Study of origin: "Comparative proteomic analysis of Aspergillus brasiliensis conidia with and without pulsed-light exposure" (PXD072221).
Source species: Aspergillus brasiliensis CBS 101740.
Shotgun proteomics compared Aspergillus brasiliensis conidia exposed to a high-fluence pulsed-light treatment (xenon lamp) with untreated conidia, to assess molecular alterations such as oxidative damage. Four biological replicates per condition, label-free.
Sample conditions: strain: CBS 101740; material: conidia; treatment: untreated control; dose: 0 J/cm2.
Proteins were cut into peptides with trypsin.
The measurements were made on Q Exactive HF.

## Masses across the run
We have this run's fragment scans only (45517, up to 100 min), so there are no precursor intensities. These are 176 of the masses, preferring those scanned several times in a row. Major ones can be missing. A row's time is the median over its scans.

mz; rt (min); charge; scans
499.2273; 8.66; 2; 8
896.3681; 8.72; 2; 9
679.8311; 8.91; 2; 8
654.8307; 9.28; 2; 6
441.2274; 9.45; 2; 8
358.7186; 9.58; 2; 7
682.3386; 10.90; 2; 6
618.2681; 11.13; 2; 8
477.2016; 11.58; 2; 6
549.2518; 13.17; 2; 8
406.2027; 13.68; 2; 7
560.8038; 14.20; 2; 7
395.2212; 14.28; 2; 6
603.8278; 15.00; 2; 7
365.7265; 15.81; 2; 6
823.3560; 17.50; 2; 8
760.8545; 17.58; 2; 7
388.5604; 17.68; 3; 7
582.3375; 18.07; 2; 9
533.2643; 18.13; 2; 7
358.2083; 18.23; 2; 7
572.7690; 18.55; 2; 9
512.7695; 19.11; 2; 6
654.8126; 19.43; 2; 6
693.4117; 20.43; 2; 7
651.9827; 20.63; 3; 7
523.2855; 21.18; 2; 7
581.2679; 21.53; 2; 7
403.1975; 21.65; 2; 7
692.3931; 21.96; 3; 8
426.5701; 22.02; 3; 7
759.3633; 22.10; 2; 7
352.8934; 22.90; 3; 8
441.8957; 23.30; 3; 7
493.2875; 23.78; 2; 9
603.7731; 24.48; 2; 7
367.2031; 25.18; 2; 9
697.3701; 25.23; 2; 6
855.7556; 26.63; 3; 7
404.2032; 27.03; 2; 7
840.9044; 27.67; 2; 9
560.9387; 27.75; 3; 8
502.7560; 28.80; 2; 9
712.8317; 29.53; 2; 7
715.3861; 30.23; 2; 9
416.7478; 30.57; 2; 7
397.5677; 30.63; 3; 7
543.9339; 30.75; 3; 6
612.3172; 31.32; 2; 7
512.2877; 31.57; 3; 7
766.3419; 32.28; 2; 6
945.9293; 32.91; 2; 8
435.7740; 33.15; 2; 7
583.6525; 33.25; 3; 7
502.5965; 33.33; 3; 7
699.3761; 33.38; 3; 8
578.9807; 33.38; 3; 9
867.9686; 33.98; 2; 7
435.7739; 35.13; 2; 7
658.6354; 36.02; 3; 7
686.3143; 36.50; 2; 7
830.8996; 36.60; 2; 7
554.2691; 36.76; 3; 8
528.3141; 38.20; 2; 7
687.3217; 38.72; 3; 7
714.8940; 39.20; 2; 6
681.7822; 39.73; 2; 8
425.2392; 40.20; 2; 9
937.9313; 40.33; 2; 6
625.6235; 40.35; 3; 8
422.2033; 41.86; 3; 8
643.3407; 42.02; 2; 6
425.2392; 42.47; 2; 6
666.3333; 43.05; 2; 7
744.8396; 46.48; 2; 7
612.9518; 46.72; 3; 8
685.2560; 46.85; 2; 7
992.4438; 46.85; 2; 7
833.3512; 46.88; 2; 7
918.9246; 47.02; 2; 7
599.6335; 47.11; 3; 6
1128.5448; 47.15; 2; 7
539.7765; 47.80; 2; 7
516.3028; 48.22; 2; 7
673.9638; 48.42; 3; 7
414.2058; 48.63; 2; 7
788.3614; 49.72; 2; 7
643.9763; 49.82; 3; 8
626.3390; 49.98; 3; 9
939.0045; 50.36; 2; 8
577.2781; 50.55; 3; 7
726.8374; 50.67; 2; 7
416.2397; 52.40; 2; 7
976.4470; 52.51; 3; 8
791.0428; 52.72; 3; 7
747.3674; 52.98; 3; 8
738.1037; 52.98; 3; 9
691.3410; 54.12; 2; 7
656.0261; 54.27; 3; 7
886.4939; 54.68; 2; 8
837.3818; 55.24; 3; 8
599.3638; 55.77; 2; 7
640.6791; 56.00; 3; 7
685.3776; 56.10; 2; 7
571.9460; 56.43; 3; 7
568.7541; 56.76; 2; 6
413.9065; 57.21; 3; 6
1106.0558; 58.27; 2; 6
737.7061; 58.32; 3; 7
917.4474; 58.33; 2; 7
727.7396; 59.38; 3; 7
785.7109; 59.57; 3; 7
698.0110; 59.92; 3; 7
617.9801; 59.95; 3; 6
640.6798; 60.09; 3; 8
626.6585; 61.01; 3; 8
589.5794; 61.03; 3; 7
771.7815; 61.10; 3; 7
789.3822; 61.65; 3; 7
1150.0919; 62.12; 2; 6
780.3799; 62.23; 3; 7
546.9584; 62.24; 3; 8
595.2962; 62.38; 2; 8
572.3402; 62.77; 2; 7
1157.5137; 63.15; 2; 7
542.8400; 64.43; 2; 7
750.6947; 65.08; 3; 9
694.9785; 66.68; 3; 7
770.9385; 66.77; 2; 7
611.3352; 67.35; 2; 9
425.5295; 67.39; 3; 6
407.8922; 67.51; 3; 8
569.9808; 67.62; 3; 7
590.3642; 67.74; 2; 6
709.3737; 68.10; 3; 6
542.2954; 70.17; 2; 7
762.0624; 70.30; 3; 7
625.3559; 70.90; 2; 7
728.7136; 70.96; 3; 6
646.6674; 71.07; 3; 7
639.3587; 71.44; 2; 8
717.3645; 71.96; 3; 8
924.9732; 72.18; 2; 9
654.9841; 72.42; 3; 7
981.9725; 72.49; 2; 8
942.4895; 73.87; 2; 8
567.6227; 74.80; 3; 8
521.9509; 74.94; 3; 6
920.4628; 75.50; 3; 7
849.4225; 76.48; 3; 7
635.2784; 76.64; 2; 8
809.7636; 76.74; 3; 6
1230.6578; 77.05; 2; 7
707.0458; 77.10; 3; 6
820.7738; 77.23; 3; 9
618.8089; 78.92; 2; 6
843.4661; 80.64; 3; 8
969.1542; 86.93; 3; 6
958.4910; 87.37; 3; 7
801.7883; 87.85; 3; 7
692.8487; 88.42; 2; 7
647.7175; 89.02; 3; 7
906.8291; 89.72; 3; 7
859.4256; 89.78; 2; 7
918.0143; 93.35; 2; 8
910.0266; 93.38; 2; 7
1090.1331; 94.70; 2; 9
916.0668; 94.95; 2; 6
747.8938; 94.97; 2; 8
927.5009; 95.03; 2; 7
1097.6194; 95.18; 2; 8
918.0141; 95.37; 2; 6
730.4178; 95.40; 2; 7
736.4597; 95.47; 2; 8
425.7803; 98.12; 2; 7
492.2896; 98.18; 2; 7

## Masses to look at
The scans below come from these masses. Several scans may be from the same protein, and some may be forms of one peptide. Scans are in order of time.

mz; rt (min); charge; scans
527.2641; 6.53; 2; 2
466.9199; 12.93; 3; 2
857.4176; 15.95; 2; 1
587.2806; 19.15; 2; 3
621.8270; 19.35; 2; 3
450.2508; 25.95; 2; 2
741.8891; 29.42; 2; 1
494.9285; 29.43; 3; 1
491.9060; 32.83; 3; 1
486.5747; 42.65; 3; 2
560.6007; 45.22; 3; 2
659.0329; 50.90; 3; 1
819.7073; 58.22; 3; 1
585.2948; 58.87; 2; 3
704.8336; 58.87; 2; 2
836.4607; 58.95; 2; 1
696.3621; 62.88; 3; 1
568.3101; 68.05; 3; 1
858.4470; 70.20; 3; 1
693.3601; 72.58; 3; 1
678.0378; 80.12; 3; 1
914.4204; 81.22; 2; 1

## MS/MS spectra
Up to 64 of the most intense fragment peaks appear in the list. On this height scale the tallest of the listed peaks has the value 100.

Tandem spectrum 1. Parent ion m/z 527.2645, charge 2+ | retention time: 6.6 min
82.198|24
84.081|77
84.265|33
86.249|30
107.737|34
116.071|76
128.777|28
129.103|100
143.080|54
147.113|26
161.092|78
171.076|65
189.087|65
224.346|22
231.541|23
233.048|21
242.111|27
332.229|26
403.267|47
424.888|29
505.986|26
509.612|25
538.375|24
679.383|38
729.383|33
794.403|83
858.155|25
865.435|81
Peptide: STADFEAGKK
Reliability: 99%
Fragment assignments:
imm. K-NH3: 84.081
y1-H2O: 129.103
y1: 147.113
a2: 161.092
b2-H2O: 171.076
b2: 189.087
b3-H2O: 242.111
y3: 332.229
y4: 403.267
y6: 679.383
y7: 794.403
y8: 865.435

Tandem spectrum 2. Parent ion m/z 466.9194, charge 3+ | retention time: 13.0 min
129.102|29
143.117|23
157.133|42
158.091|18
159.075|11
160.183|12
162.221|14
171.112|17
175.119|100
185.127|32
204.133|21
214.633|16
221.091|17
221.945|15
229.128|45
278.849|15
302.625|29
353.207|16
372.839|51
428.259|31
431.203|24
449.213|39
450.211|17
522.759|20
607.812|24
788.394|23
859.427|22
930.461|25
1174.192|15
Peptide: LAGLNAANENQKR
Reliability: 99%
Fragment assignments:
internal GL-CO: 143.117
a2: 157.133
y1-NH3: 158.091
internal GL: 171.112
y1: 175.119
b2: 185.127
y9^2: 522.759
y11^2: 607.812
y6: 788.394
y7: 859.427
y8: 930.461

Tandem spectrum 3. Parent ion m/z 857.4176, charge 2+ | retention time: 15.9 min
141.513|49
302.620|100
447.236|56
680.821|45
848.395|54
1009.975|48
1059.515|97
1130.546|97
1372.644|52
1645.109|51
Peptide: QAAANQANQLQENASR
Reliability: 90%
Fragment assignments:
y4: 447.236
parent-H2O^2: 848.395
y9: 1059.515
y10: 1130.546
y12: 1372.644

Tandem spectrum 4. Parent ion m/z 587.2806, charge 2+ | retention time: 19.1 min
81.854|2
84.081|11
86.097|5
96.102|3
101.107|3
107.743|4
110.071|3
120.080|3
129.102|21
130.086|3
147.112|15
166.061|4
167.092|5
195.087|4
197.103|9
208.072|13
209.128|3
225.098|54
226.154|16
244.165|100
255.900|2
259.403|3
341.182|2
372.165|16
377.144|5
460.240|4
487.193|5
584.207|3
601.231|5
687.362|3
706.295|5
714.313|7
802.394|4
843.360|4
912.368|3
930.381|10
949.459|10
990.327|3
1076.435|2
Peptide: SHFDNLTDPK
Reliability: 99%
Fragment assignments:
imm. K-NH3: 84.081
imm. L/I: 86.097
imm. K: 101.107
imm. H: 110.071
imm. F: 120.080
y1-H2O: 129.102
y1-NH3: 130.086
y1: 147.112
a2: 197.103
b2: 225.098
y2-H2O: 226.154
y2: 244.165
y3-H2O: 341.182
b3: 372.165
internal FDN: 377.144
y4: 460.240
b4: 487.193
b5-NH3: 584.207
b5: 601.231
y6: 687.362
b6: 714.313
y7: 802.394
b8-H2O: 912.368
b8: 930.381
y8: 949.459

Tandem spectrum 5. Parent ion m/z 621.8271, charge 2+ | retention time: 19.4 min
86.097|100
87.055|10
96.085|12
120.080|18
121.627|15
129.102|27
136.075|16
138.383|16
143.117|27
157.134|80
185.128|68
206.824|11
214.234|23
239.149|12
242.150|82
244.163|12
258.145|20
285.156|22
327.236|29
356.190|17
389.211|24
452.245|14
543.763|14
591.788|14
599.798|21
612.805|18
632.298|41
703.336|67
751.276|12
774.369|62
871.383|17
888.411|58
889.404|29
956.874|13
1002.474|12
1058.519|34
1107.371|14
Compared with scan 2, the neutral mass is about 156.10 Da lighter. The peaks in common include that scan's b2. Moved by the same mass: that scan's y6 to 632.298 (y5 here), y7 to 703.336 (y6 here), y8 to 774.369 (y7 here).
Peptide: LAGLNAANENQK
Reliability: 99%
Fragment assignments:
imm. L/I: 86.097
imm. N: 87.055
y1-H2O: 129.102
a2: 157.134
b2: 185.128
b3: 242.150
y2-NH3: 258.145
internal GLN: 285.156
internal AGLN: 356.190
y3: 389.211
b5-NH3: 452.245
y5: 632.298
y6: 703.336
y7: 774.369
y8-NH3: 871.383
y8: 888.411
y10: 1058.519

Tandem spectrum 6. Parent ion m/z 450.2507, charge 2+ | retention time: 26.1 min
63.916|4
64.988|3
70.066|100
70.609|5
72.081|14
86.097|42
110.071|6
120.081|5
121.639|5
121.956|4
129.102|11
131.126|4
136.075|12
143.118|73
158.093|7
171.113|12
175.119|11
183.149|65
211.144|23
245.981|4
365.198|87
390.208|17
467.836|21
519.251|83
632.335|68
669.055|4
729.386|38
Peptide: GLPLENTR
Reliability: 99%
Fragment assignments:
imm. P: 70.066
imm. L/I: 86.097
a2: 143.118
y1-NH3: 158.093
b2: 171.113
y1: 175.119
internal LP-CO: 183.149
internal LP: 211.144
y6^2: 365.198
y3: 390.208
y4: 519.251
y5: 632.335
y6: 729.386

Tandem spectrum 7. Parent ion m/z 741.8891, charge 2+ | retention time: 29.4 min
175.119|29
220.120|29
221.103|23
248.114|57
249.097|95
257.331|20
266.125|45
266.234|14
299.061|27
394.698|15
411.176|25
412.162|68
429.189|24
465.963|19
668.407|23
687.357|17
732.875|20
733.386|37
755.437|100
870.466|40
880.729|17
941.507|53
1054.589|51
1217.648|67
Peptide: QHYLADSPPTVVR
Reliability: 99%
Fragment assignments:
y1: 175.119
b2-H2O: 248.114
b2-NH3: 249.097
b2: 266.125
b3-H2O: 411.176
b3-NH3: 412.162
b3: 429.189
y6: 668.407
parent-H2O^2: 732.875
y7: 755.437
y8: 870.466
y9: 941.507
y10: 1054.589
y11: 1217.648

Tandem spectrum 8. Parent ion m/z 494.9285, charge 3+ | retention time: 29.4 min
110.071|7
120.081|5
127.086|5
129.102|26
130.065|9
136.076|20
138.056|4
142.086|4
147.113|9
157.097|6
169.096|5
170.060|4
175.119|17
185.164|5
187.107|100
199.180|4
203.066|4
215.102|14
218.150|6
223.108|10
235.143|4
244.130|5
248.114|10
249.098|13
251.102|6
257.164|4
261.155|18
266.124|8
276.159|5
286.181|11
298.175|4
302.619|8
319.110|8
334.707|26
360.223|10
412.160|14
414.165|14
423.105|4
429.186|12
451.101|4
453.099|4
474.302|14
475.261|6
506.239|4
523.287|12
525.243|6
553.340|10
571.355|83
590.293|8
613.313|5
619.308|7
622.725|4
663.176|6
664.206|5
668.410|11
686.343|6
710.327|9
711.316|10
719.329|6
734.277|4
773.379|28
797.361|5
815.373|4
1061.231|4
The same neutral mass as scan 7, in a different charge state and at about the same time. Recurring here: that scan's b2, b3, y1 and y6.
Peptide: QHYLADSPPTVVR
Reliability: 99%
Fragment assignments:
imm. H: 110.071
imm. Y: 136.076
y1: 175.119
internal DS: 203.066
b2-H2O: 248.114
b2-NH3: 249.098
y2-NH3: 257.164
b2: 266.124
y5^2: 286.181
internal PTV: 298.175
y6^2: 334.707
b3-NH3: 412.160
b3: 429.186
y4: 474.302
b4-NH3: 525.243
y5-H2O: 553.340
y5: 571.355
b5: 613.313
y6: 668.410
b6-H2O: 710.327
b6-NH3: 711.316
b7-H2O: 797.361
b7: 815.373

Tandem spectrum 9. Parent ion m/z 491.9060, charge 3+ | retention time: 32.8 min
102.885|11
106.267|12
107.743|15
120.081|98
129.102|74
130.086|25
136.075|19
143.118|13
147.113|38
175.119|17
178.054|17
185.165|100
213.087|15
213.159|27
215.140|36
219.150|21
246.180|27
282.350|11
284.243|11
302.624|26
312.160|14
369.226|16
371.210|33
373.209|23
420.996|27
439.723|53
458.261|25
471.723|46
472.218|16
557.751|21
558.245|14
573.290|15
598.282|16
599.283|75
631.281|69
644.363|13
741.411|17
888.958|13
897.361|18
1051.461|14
Peptide: LVFGDYREEM(ox)AK
Reliability: 90%
Fragment assignments:
imm. F: 120.081
y1-H2O: 129.102
y1-NH3: 130.086
imm. Y: 136.075
y1: 147.113
a2: 185.165
b2: 213.159
y7-CH4SO^2: 439.723
y7^2: 471.723
y9^2: 557.751
y10-CH4SO^2: 599.283
y10^2: 631.281

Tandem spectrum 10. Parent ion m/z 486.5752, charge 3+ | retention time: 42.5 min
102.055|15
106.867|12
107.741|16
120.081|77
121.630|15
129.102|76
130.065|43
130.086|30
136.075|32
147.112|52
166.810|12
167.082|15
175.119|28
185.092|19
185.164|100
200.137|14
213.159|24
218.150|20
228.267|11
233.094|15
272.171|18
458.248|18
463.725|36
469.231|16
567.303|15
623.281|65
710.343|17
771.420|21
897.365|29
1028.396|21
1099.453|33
Against scan 9, this peptide measures about 15.99 Da lighter. Recurring here: scan 9's b2 and y1. Moved by the same mass, divided by the ion's charge: scan 9's y7^2 to 463.725, y10^2 to 623.281.
Peptide: LVFGDYREEMAK
Reliability: 90%
Fragment assignments:
imm. E: 102.055
imm. F: 120.081
y1-H2O: 129.102
y1-NH3: 130.086
imm. Y: 136.075
y1: 147.112
a2: 185.164
y2-H2O: 200.137
b2: 213.159
y2: 218.150
y7^2: 463.725
y10^2: 623.281

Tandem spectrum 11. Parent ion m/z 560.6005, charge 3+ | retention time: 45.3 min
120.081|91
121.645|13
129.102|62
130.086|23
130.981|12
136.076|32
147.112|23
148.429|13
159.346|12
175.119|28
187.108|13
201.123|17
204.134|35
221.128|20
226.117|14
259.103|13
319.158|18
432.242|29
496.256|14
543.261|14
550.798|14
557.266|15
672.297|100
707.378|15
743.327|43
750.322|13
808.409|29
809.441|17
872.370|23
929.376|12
Peptide: DRDLGDAETFQLDGK
Reliability: 99%
Fragment assignments:
imm. F: 120.081
y1-H2O: 129.102
y1-NH3: 130.086
y1: 147.112
y2-NH3: 187.108
y2: 204.134
y3: 319.158
y4: 432.242
b5: 557.266
b6: 672.297
y6: 707.378
b7: 743.327
y7: 808.409
b8: 872.370

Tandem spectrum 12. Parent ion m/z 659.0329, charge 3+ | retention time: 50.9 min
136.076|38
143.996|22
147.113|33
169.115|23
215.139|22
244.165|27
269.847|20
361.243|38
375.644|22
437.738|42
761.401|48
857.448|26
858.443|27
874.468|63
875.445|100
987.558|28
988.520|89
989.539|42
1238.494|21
Peptide: KVFVQGNTILNGDEVTLK
Reliability: 90%
Fragment assignments:
y1: 147.113
internal TI: 215.139
y3: 361.243
b8^2: 437.738
y7: 761.401
b8-NH3: 857.448
b16^2: 858.443
b8: 874.468
y8: 875.445
b9: 987.558
y9: 988.520

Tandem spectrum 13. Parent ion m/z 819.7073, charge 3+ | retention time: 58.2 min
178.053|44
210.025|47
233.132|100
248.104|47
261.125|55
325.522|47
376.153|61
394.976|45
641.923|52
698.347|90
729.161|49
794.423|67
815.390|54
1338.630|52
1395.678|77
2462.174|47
Peptide: M(ox)LDAYAM(ox)SFGSGSIEAFKESQR
Reliability: 60%
Fragment assignments:
a2: 233.132
b2: 261.125
b3: 376.153
y13^2: 698.347
y6: 794.423
y15^2: 815.390
y13: 1395.678

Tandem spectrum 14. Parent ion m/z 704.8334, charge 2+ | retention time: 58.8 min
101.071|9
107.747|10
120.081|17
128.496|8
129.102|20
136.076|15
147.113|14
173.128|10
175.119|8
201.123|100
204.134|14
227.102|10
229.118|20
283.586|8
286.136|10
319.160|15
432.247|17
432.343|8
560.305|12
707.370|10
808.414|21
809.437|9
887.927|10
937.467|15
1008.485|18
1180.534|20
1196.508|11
Compared with scan 11, the neutral mass is about 271.13 Da lighter. Recurring here: scan 11's y1, y2, y3, y4, y6 and y7. Shifted by that mass: that scan's b5 to 286.136 (b3 here).
Peptide: DLGDAETFQLDGK
Reliability: 99%
Fragment assignments:
imm. Q: 101.071
imm. F: 120.081
y1-H2O: 129.102
y1: 147.113
a2: 201.123
y2: 204.134
b2: 229.118
b3: 286.136
y3: 319.160
y4: 432.247
y5: 560.305
y6: 707.370
y7: 808.414
y8: 937.467
y9: 1008.485
y11: 1180.534

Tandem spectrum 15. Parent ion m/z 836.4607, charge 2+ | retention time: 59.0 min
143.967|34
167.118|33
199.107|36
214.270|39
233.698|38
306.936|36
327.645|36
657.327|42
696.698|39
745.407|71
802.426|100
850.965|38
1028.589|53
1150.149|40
Peptide: LDSTQVLIGPGIETTK
Reliability: 60%
Fragment assignments:
y7: 745.407
y8: 802.426
y10: 1028.589

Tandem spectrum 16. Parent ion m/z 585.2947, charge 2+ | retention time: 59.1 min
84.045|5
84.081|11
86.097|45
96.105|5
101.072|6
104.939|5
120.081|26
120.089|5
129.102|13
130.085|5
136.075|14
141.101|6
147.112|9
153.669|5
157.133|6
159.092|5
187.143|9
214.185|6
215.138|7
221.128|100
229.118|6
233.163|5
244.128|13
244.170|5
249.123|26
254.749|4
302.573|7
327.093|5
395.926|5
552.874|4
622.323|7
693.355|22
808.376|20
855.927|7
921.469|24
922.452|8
Peptide: TFLDAGGDFVK
Reliability: 99%
Fragment assignments:
imm. K-NH3: 84.081
imm. L/I: 86.097
imm. F: 120.081
y1-H2O: 129.102
y1-NH3: 130.085
y1: 147.112
a2: 221.128
internal LD: 229.118
b2: 249.123
y6: 622.323
y7: 693.355
y8: 808.376
y9: 921.469

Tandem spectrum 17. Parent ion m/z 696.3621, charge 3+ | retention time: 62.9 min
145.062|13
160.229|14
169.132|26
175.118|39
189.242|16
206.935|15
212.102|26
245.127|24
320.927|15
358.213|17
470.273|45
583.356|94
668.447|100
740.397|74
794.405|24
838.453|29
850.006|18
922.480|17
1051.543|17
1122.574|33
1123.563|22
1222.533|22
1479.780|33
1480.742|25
Peptide: APNEPVPFIAEKDLEVYR
Reliability: 90%
Fragment assignments:
y1: 175.118
internal PFI: 358.213
y12^2: 740.397
y6: 794.405
y14^2: 838.453
y8: 1051.543
y9: 1122.574
y12: 1479.780

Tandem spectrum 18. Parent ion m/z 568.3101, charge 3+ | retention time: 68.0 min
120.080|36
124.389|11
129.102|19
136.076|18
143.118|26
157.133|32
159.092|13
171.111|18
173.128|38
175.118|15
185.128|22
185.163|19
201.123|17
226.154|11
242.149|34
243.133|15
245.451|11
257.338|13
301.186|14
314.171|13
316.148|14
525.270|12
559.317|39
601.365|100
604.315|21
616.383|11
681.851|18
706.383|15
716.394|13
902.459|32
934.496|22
Peptide: AGLVALEFWDPKTQK
Reliability: 90%
Fragment assignments:
imm. F: 120.080
y1-H2O: 129.102
imm. W: 159.092
b3: 242.149
y5^2: 301.186
internal ALE: 314.171
y8^2: 525.270
y5: 601.365
y11^2: 681.851
y6: 716.394
y7: 902.459

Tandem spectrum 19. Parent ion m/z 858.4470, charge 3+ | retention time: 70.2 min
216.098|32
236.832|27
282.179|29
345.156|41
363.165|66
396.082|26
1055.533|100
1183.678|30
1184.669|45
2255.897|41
Peptide: NTFVPLDENDKDGPAVNLISSGIR picked at isotope +2
Reliability: 60%
Fragment assignments:
b2: 216.098
b3-H2O: 345.156
b3: 363.165
y20^2: 1055.533
y12: 1183.678

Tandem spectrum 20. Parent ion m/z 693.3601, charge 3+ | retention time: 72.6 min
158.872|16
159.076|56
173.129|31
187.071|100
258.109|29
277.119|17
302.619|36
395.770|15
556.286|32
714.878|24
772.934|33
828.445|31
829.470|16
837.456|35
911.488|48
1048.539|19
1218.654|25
Peptide: DAAFEVQVGIHELLGHGTGK
Reliability: 90%
Fragment assignments:
a2: 159.076
b2: 187.071
b3: 258.109
internal FE: 277.119
y6: 556.286
y14-NH3^2: 714.878
y15^2: 772.934
y16-H2O^2: 828.445
y16^2: 837.456
y9: 911.488
y10: 1048.539
y12: 1218.654

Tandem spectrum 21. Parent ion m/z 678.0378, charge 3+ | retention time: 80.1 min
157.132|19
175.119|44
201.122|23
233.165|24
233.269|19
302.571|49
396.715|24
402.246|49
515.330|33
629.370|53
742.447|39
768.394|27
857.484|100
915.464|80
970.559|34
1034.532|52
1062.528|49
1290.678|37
Peptide: ALQRPDSFFIDLNLGGLR
Reliability: 99%
Fragment assignments:
a2: 157.132
y1: 175.119
y4: 402.246
y5: 515.330
y6: 629.370
y7: 742.447
b7: 768.394
y8: 857.484
b8: 915.464
y9: 970.559
a9: 1034.532
b9: 1062.528

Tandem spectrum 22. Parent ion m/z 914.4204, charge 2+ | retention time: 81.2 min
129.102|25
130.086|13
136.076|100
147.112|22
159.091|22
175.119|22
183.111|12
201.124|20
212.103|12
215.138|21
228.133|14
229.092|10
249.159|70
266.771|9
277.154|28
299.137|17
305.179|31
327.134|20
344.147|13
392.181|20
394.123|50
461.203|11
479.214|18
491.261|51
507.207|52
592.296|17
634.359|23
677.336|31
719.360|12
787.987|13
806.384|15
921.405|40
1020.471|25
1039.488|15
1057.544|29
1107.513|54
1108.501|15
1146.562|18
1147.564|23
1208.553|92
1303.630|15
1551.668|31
Peptide: LYDDITSVDEWWGTK
Reliability: 90%
Fragment assignments:
y1-H2O: 129.102
y1-NH3: 130.086
imm. Y: 136.076
y1: 147.112
imm. W: 159.091
internal IT: 215.138
a2: 249.159
b2: 277.154
y3: 305.179
internal DDI: 344.147
b3: 392.181
internal YDD: 394.123
y7^2: 461.203
a4: 479.214
y4: 491.261
b4: 507.207
y5: 677.336
y6: 806.384
y7: 921.405
y8: 1020.471
y9: 1107.513
y10: 1208.553
y11-H2O: 1303.630
y13: 1551.668

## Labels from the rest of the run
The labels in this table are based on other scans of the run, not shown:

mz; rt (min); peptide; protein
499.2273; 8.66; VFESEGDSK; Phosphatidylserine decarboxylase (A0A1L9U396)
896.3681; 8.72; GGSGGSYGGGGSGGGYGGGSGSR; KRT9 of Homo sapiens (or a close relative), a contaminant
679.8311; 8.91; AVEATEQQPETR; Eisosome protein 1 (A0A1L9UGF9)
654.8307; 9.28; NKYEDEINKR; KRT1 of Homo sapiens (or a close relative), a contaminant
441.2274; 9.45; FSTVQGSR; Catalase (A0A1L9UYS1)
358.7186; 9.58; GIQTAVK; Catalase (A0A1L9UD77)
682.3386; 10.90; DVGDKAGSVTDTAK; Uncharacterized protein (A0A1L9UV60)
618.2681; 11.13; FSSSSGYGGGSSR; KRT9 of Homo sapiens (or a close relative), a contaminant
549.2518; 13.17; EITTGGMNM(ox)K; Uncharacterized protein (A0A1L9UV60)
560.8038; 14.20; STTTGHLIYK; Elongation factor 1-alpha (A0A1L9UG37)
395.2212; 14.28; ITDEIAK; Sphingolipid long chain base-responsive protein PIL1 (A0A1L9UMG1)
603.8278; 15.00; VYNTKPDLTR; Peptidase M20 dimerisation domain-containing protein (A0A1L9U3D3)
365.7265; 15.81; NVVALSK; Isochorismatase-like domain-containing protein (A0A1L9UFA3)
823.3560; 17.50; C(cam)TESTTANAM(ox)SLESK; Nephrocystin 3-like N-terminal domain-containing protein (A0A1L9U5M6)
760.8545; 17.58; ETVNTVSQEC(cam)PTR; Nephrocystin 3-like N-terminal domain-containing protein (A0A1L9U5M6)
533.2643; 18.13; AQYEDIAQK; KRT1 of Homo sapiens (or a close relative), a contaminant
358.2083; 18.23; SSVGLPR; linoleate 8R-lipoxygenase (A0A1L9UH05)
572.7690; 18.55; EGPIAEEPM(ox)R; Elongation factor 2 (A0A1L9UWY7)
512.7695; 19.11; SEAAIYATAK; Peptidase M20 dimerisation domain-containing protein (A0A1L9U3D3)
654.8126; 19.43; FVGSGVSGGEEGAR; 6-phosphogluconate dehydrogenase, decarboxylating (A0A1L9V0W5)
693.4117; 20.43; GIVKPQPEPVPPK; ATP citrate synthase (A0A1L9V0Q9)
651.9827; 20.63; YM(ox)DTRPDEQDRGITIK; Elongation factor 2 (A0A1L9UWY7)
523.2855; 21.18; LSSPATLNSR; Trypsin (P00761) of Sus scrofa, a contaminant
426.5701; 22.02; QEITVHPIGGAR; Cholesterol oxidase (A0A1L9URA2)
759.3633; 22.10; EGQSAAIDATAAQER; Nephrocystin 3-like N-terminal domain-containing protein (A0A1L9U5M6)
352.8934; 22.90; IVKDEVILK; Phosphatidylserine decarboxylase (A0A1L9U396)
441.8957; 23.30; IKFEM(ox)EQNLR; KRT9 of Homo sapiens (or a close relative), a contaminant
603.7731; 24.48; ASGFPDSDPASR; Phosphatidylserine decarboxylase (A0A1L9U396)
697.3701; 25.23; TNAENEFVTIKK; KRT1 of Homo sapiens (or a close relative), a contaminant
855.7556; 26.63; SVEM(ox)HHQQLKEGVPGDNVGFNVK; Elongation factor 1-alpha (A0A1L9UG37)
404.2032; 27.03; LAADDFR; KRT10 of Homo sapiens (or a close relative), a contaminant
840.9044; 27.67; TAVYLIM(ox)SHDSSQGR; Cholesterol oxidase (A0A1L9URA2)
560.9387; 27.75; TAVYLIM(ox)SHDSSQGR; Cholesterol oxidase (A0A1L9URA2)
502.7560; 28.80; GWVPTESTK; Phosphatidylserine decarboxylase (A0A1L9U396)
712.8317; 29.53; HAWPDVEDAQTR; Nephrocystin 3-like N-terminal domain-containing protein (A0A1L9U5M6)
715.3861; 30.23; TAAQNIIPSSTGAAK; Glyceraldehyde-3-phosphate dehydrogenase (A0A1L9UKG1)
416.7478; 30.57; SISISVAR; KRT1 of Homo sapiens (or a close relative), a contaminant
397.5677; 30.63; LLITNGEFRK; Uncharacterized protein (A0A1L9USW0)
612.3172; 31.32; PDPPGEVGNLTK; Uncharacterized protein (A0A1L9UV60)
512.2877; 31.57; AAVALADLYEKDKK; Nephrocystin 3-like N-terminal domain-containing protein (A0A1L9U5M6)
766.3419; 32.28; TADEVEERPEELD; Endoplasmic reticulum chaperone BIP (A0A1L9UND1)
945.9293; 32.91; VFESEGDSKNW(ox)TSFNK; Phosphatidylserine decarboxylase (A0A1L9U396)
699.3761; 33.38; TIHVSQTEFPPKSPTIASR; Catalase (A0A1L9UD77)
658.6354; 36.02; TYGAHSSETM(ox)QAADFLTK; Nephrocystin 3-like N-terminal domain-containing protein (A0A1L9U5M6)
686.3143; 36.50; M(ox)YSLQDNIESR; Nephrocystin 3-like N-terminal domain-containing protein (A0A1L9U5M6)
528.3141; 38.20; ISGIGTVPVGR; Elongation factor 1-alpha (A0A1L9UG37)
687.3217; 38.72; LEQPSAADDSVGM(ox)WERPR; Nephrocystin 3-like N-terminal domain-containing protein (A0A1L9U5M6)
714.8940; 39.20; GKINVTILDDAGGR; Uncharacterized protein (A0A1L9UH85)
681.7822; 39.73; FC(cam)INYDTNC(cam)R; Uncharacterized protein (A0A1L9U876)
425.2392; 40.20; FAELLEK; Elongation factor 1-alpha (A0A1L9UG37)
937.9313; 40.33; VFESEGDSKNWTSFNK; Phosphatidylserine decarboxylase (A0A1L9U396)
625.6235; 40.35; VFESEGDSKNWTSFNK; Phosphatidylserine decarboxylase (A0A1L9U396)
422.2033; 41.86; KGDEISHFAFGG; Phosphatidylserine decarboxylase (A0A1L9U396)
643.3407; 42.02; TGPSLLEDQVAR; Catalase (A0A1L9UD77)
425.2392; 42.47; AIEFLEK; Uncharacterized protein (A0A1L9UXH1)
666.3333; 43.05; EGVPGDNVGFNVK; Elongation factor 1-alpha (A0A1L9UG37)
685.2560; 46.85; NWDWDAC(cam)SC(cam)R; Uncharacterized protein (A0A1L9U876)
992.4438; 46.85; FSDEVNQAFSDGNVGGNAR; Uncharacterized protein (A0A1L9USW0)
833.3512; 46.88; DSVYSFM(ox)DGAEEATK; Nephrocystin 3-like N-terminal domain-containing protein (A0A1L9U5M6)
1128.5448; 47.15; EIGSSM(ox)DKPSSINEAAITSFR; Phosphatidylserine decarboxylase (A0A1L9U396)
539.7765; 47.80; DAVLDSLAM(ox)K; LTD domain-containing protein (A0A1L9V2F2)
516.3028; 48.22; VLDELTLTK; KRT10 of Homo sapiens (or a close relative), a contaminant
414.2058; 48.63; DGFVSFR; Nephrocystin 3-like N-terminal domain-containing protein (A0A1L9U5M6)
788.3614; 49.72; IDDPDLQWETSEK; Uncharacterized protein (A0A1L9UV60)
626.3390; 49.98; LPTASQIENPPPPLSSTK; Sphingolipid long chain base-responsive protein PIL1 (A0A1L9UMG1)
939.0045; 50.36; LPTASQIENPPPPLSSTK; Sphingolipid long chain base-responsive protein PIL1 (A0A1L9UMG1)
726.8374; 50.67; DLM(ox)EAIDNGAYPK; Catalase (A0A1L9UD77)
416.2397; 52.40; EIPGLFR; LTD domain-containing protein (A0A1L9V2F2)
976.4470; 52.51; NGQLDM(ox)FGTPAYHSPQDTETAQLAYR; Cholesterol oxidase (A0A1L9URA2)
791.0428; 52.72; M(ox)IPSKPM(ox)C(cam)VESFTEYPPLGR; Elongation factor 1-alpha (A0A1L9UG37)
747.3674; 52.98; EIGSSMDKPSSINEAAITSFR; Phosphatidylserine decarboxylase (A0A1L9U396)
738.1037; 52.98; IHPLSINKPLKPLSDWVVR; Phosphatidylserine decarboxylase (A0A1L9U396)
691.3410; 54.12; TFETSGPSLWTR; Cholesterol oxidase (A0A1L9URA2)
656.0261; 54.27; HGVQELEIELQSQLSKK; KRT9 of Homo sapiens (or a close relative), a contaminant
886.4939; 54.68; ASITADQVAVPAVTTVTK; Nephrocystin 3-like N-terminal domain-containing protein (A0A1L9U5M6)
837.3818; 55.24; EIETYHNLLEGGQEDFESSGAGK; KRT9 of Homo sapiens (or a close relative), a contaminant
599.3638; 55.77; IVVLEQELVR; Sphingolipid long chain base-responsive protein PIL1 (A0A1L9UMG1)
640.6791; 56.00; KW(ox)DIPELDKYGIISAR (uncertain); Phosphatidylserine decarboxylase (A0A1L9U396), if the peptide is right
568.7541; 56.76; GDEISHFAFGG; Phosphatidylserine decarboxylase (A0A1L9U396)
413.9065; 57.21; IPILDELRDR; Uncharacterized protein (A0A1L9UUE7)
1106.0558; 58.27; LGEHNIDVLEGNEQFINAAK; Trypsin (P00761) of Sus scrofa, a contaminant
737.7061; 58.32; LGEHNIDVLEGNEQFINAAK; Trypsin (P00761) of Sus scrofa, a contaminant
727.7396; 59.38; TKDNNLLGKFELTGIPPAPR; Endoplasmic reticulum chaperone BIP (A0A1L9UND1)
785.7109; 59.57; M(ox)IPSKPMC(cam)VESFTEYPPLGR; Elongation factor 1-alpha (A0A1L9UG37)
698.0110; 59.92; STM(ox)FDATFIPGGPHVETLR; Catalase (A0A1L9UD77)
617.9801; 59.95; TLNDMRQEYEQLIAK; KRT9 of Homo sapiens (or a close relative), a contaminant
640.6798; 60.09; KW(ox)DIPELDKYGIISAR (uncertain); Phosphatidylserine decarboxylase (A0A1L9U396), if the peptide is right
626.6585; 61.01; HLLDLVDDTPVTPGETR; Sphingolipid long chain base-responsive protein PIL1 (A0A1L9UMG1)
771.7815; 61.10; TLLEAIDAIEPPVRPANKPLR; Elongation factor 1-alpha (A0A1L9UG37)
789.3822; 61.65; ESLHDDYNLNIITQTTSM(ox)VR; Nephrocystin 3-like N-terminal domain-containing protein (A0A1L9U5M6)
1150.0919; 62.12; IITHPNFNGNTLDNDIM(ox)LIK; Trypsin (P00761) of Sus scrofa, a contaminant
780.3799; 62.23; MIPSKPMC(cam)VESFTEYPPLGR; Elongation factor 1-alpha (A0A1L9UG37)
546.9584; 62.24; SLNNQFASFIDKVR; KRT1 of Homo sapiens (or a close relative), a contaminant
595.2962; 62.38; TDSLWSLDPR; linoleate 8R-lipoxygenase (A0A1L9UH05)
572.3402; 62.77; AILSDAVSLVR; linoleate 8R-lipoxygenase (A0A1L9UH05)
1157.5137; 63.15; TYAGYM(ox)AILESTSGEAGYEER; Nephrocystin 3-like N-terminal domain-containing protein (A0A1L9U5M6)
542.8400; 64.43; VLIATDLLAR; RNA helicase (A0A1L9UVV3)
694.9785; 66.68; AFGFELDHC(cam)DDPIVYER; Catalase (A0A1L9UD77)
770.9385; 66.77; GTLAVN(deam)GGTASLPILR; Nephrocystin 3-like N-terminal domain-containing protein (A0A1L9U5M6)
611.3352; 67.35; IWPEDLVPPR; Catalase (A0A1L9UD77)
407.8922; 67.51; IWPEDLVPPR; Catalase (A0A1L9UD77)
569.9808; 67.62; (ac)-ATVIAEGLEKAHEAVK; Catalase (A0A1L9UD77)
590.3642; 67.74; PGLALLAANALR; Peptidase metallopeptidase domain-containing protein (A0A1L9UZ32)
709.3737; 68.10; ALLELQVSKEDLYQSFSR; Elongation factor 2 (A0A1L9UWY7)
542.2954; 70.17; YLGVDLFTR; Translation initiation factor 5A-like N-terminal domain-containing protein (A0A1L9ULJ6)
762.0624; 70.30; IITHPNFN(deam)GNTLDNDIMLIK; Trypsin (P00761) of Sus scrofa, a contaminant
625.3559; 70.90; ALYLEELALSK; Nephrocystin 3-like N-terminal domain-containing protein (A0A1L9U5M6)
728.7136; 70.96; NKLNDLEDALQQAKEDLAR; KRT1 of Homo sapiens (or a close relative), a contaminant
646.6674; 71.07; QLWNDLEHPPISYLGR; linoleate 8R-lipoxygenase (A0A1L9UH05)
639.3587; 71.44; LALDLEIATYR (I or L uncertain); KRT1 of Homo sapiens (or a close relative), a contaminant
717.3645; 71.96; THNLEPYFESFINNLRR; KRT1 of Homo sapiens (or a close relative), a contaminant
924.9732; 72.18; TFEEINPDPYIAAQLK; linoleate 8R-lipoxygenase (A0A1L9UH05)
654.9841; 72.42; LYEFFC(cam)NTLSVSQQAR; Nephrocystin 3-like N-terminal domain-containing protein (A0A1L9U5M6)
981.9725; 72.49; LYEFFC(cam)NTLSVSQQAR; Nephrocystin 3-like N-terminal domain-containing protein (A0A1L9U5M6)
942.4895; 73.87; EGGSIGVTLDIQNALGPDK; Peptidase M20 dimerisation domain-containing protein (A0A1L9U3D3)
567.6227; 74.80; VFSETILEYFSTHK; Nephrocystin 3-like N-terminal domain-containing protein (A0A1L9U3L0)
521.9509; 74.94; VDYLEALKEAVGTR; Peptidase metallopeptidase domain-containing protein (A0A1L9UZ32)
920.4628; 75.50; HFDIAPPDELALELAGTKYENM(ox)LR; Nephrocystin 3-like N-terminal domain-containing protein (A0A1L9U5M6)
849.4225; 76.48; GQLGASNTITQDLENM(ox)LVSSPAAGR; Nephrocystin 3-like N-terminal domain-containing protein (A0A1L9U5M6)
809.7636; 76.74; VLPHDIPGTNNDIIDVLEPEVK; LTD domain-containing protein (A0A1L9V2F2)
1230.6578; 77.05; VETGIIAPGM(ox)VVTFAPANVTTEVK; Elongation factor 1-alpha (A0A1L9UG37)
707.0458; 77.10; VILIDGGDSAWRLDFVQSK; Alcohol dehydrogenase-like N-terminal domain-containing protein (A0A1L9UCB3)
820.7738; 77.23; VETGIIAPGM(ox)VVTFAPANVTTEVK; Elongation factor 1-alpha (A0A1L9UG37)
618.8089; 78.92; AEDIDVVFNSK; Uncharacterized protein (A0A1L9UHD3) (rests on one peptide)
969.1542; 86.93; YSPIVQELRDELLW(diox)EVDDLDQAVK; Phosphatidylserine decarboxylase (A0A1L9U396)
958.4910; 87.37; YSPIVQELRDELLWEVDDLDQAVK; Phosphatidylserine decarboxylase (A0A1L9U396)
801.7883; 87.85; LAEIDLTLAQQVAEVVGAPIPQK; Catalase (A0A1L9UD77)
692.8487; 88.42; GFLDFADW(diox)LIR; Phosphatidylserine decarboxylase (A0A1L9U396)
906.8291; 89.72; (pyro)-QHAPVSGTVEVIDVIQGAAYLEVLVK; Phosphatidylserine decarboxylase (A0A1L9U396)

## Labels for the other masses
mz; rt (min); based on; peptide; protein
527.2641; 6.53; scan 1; STADFEAGKK; Dipeptidyl peptidase 3 (A0A1L9UIK4)
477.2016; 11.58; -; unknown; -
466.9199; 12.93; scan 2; LAGLNAANENQKR; Dipeptidyl peptidase 3 (A0A1L9UIK4)
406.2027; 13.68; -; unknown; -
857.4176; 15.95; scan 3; QAAANQANQLQENASR; Vacuolar protein sorting-associated protein (A0A1L9UHF8)
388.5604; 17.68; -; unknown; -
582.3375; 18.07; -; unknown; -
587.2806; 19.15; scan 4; SHFDNLTDPK; Dipeptidyl peptidase 3 (A0A1L9UIK4)
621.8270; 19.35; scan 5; LAGLNAANENQK; Dipeptidyl peptidase 3 (A0A1L9UIK4)
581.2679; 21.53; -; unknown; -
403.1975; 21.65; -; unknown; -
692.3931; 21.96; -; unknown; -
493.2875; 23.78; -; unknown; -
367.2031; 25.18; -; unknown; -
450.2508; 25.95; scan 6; GLPLENTR; Dipeptidyl peptidase 3 (A0A1L9UIK4)
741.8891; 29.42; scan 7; QHYLADSPPTVVR; Dipeptidyl peptidase 3 (A0A1L9UIK4)
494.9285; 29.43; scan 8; QHYLADSPPTVVR; Dipeptidyl peptidase 3 (A0A1L9UIK4)
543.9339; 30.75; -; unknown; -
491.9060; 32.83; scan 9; LVFGDYREEM(ox)AK; Dipeptidyl peptidase 3 (A0A1L9UIK4)
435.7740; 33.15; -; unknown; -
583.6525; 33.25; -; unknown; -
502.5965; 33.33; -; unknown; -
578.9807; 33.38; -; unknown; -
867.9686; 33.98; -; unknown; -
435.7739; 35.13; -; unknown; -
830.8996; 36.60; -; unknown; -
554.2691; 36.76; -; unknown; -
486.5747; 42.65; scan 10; LVFGDYREEMAK; Dipeptidyl peptidase 3 (A0A1L9UIK4)
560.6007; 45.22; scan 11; DRDLGDAETFQLDGK; Dipeptidyl peptidase 3 (A0A1L9UIK4)
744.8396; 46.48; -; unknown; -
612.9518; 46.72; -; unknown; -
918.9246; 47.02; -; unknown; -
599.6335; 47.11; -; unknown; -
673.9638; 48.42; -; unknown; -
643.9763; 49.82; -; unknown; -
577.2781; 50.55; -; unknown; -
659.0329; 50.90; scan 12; KVFVQGNTILNGDEVTLK; Dipeptidyl peptidase 3 (A0A1L9UIK4)
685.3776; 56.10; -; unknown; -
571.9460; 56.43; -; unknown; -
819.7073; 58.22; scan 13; M(ox)LDAYAM(ox)SFGSGSIEAFKESQR (uncertain); Dipeptidyl peptidase 3 (A0A1L9UIK4), if the peptide is right
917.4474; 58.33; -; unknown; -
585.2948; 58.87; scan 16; TFLDAGGDFVK; Dipeptidyl peptidase 3 (A0A1L9UIK4)
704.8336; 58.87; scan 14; DLGDAETFQLDGK; Dipeptidyl peptidase 3 (A0A1L9UIK4)
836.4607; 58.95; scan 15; LDSTQVLIGPGIETTK (uncertain); Vacuolar protein sorting-associated protein (A0A1L9UHF8), if the peptide is right
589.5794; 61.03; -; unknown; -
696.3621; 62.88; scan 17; APNEPVPFIAEKDLEVYR; Dipeptidyl peptidase 3 (A0A1L9UIK4)
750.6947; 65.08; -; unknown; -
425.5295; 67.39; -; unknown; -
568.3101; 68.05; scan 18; AGLVALEFWDPKTQK; Dipeptidyl peptidase 3 (A0A1L9UIK4)
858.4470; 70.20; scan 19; NTFVPLDENDKDGPAVNLISSGIR picked at isotope +2 (uncertain); Vacuolar protein sorting-associated protein (A0A1L9UHF8), if the peptide is right
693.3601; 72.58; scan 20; DAAFEVQVGIHELLGHGTGK; Dipeptidyl peptidase 3 (A0A1L9UIK4)
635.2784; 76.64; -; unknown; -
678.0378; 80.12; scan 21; ALQRPDSFFIDLNLGGLR; Vacuolar protein sorting-associated protein (A0A1L9UHF8)
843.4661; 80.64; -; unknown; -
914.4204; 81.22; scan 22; LYDDITSVDEWWGTK; Dipeptidyl peptidase 3 (A0A1L9UIK4)
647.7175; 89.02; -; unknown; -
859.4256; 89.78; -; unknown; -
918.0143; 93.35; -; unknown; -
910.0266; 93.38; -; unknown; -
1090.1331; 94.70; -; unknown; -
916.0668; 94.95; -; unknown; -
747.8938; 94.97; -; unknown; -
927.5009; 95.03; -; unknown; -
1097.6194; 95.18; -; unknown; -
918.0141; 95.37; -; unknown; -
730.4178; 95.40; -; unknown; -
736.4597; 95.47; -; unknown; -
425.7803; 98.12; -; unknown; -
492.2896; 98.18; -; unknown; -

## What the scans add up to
- Scans 1, 2, 4, 5, 6, 7, 8, 9, 10, 11, 12, 14, 16, 17, 18, 20 and 22: 15 peptides of Dipeptidyl peptidase 3 (ASPBRDRAFT_44409, A0A1L9UIK4). These scans cover residues 7-19, 24-33, 195-202, 226-240, 248-259, 266-278, 419-436, 440-459, 556-570, 585-595, 635-659 and 672-689 of its 707 residues. Scan 13 may belong here too.
- Scans 3 and 21: 2 peptides of Vacuolar protein sorting-associated protein (ASPBRDRAFT_196577, A0A1L9UHF8). These scans cover residues 516-533 and 1201-1216 of its 3169 residues. Scans 15 and 19 may belong here too.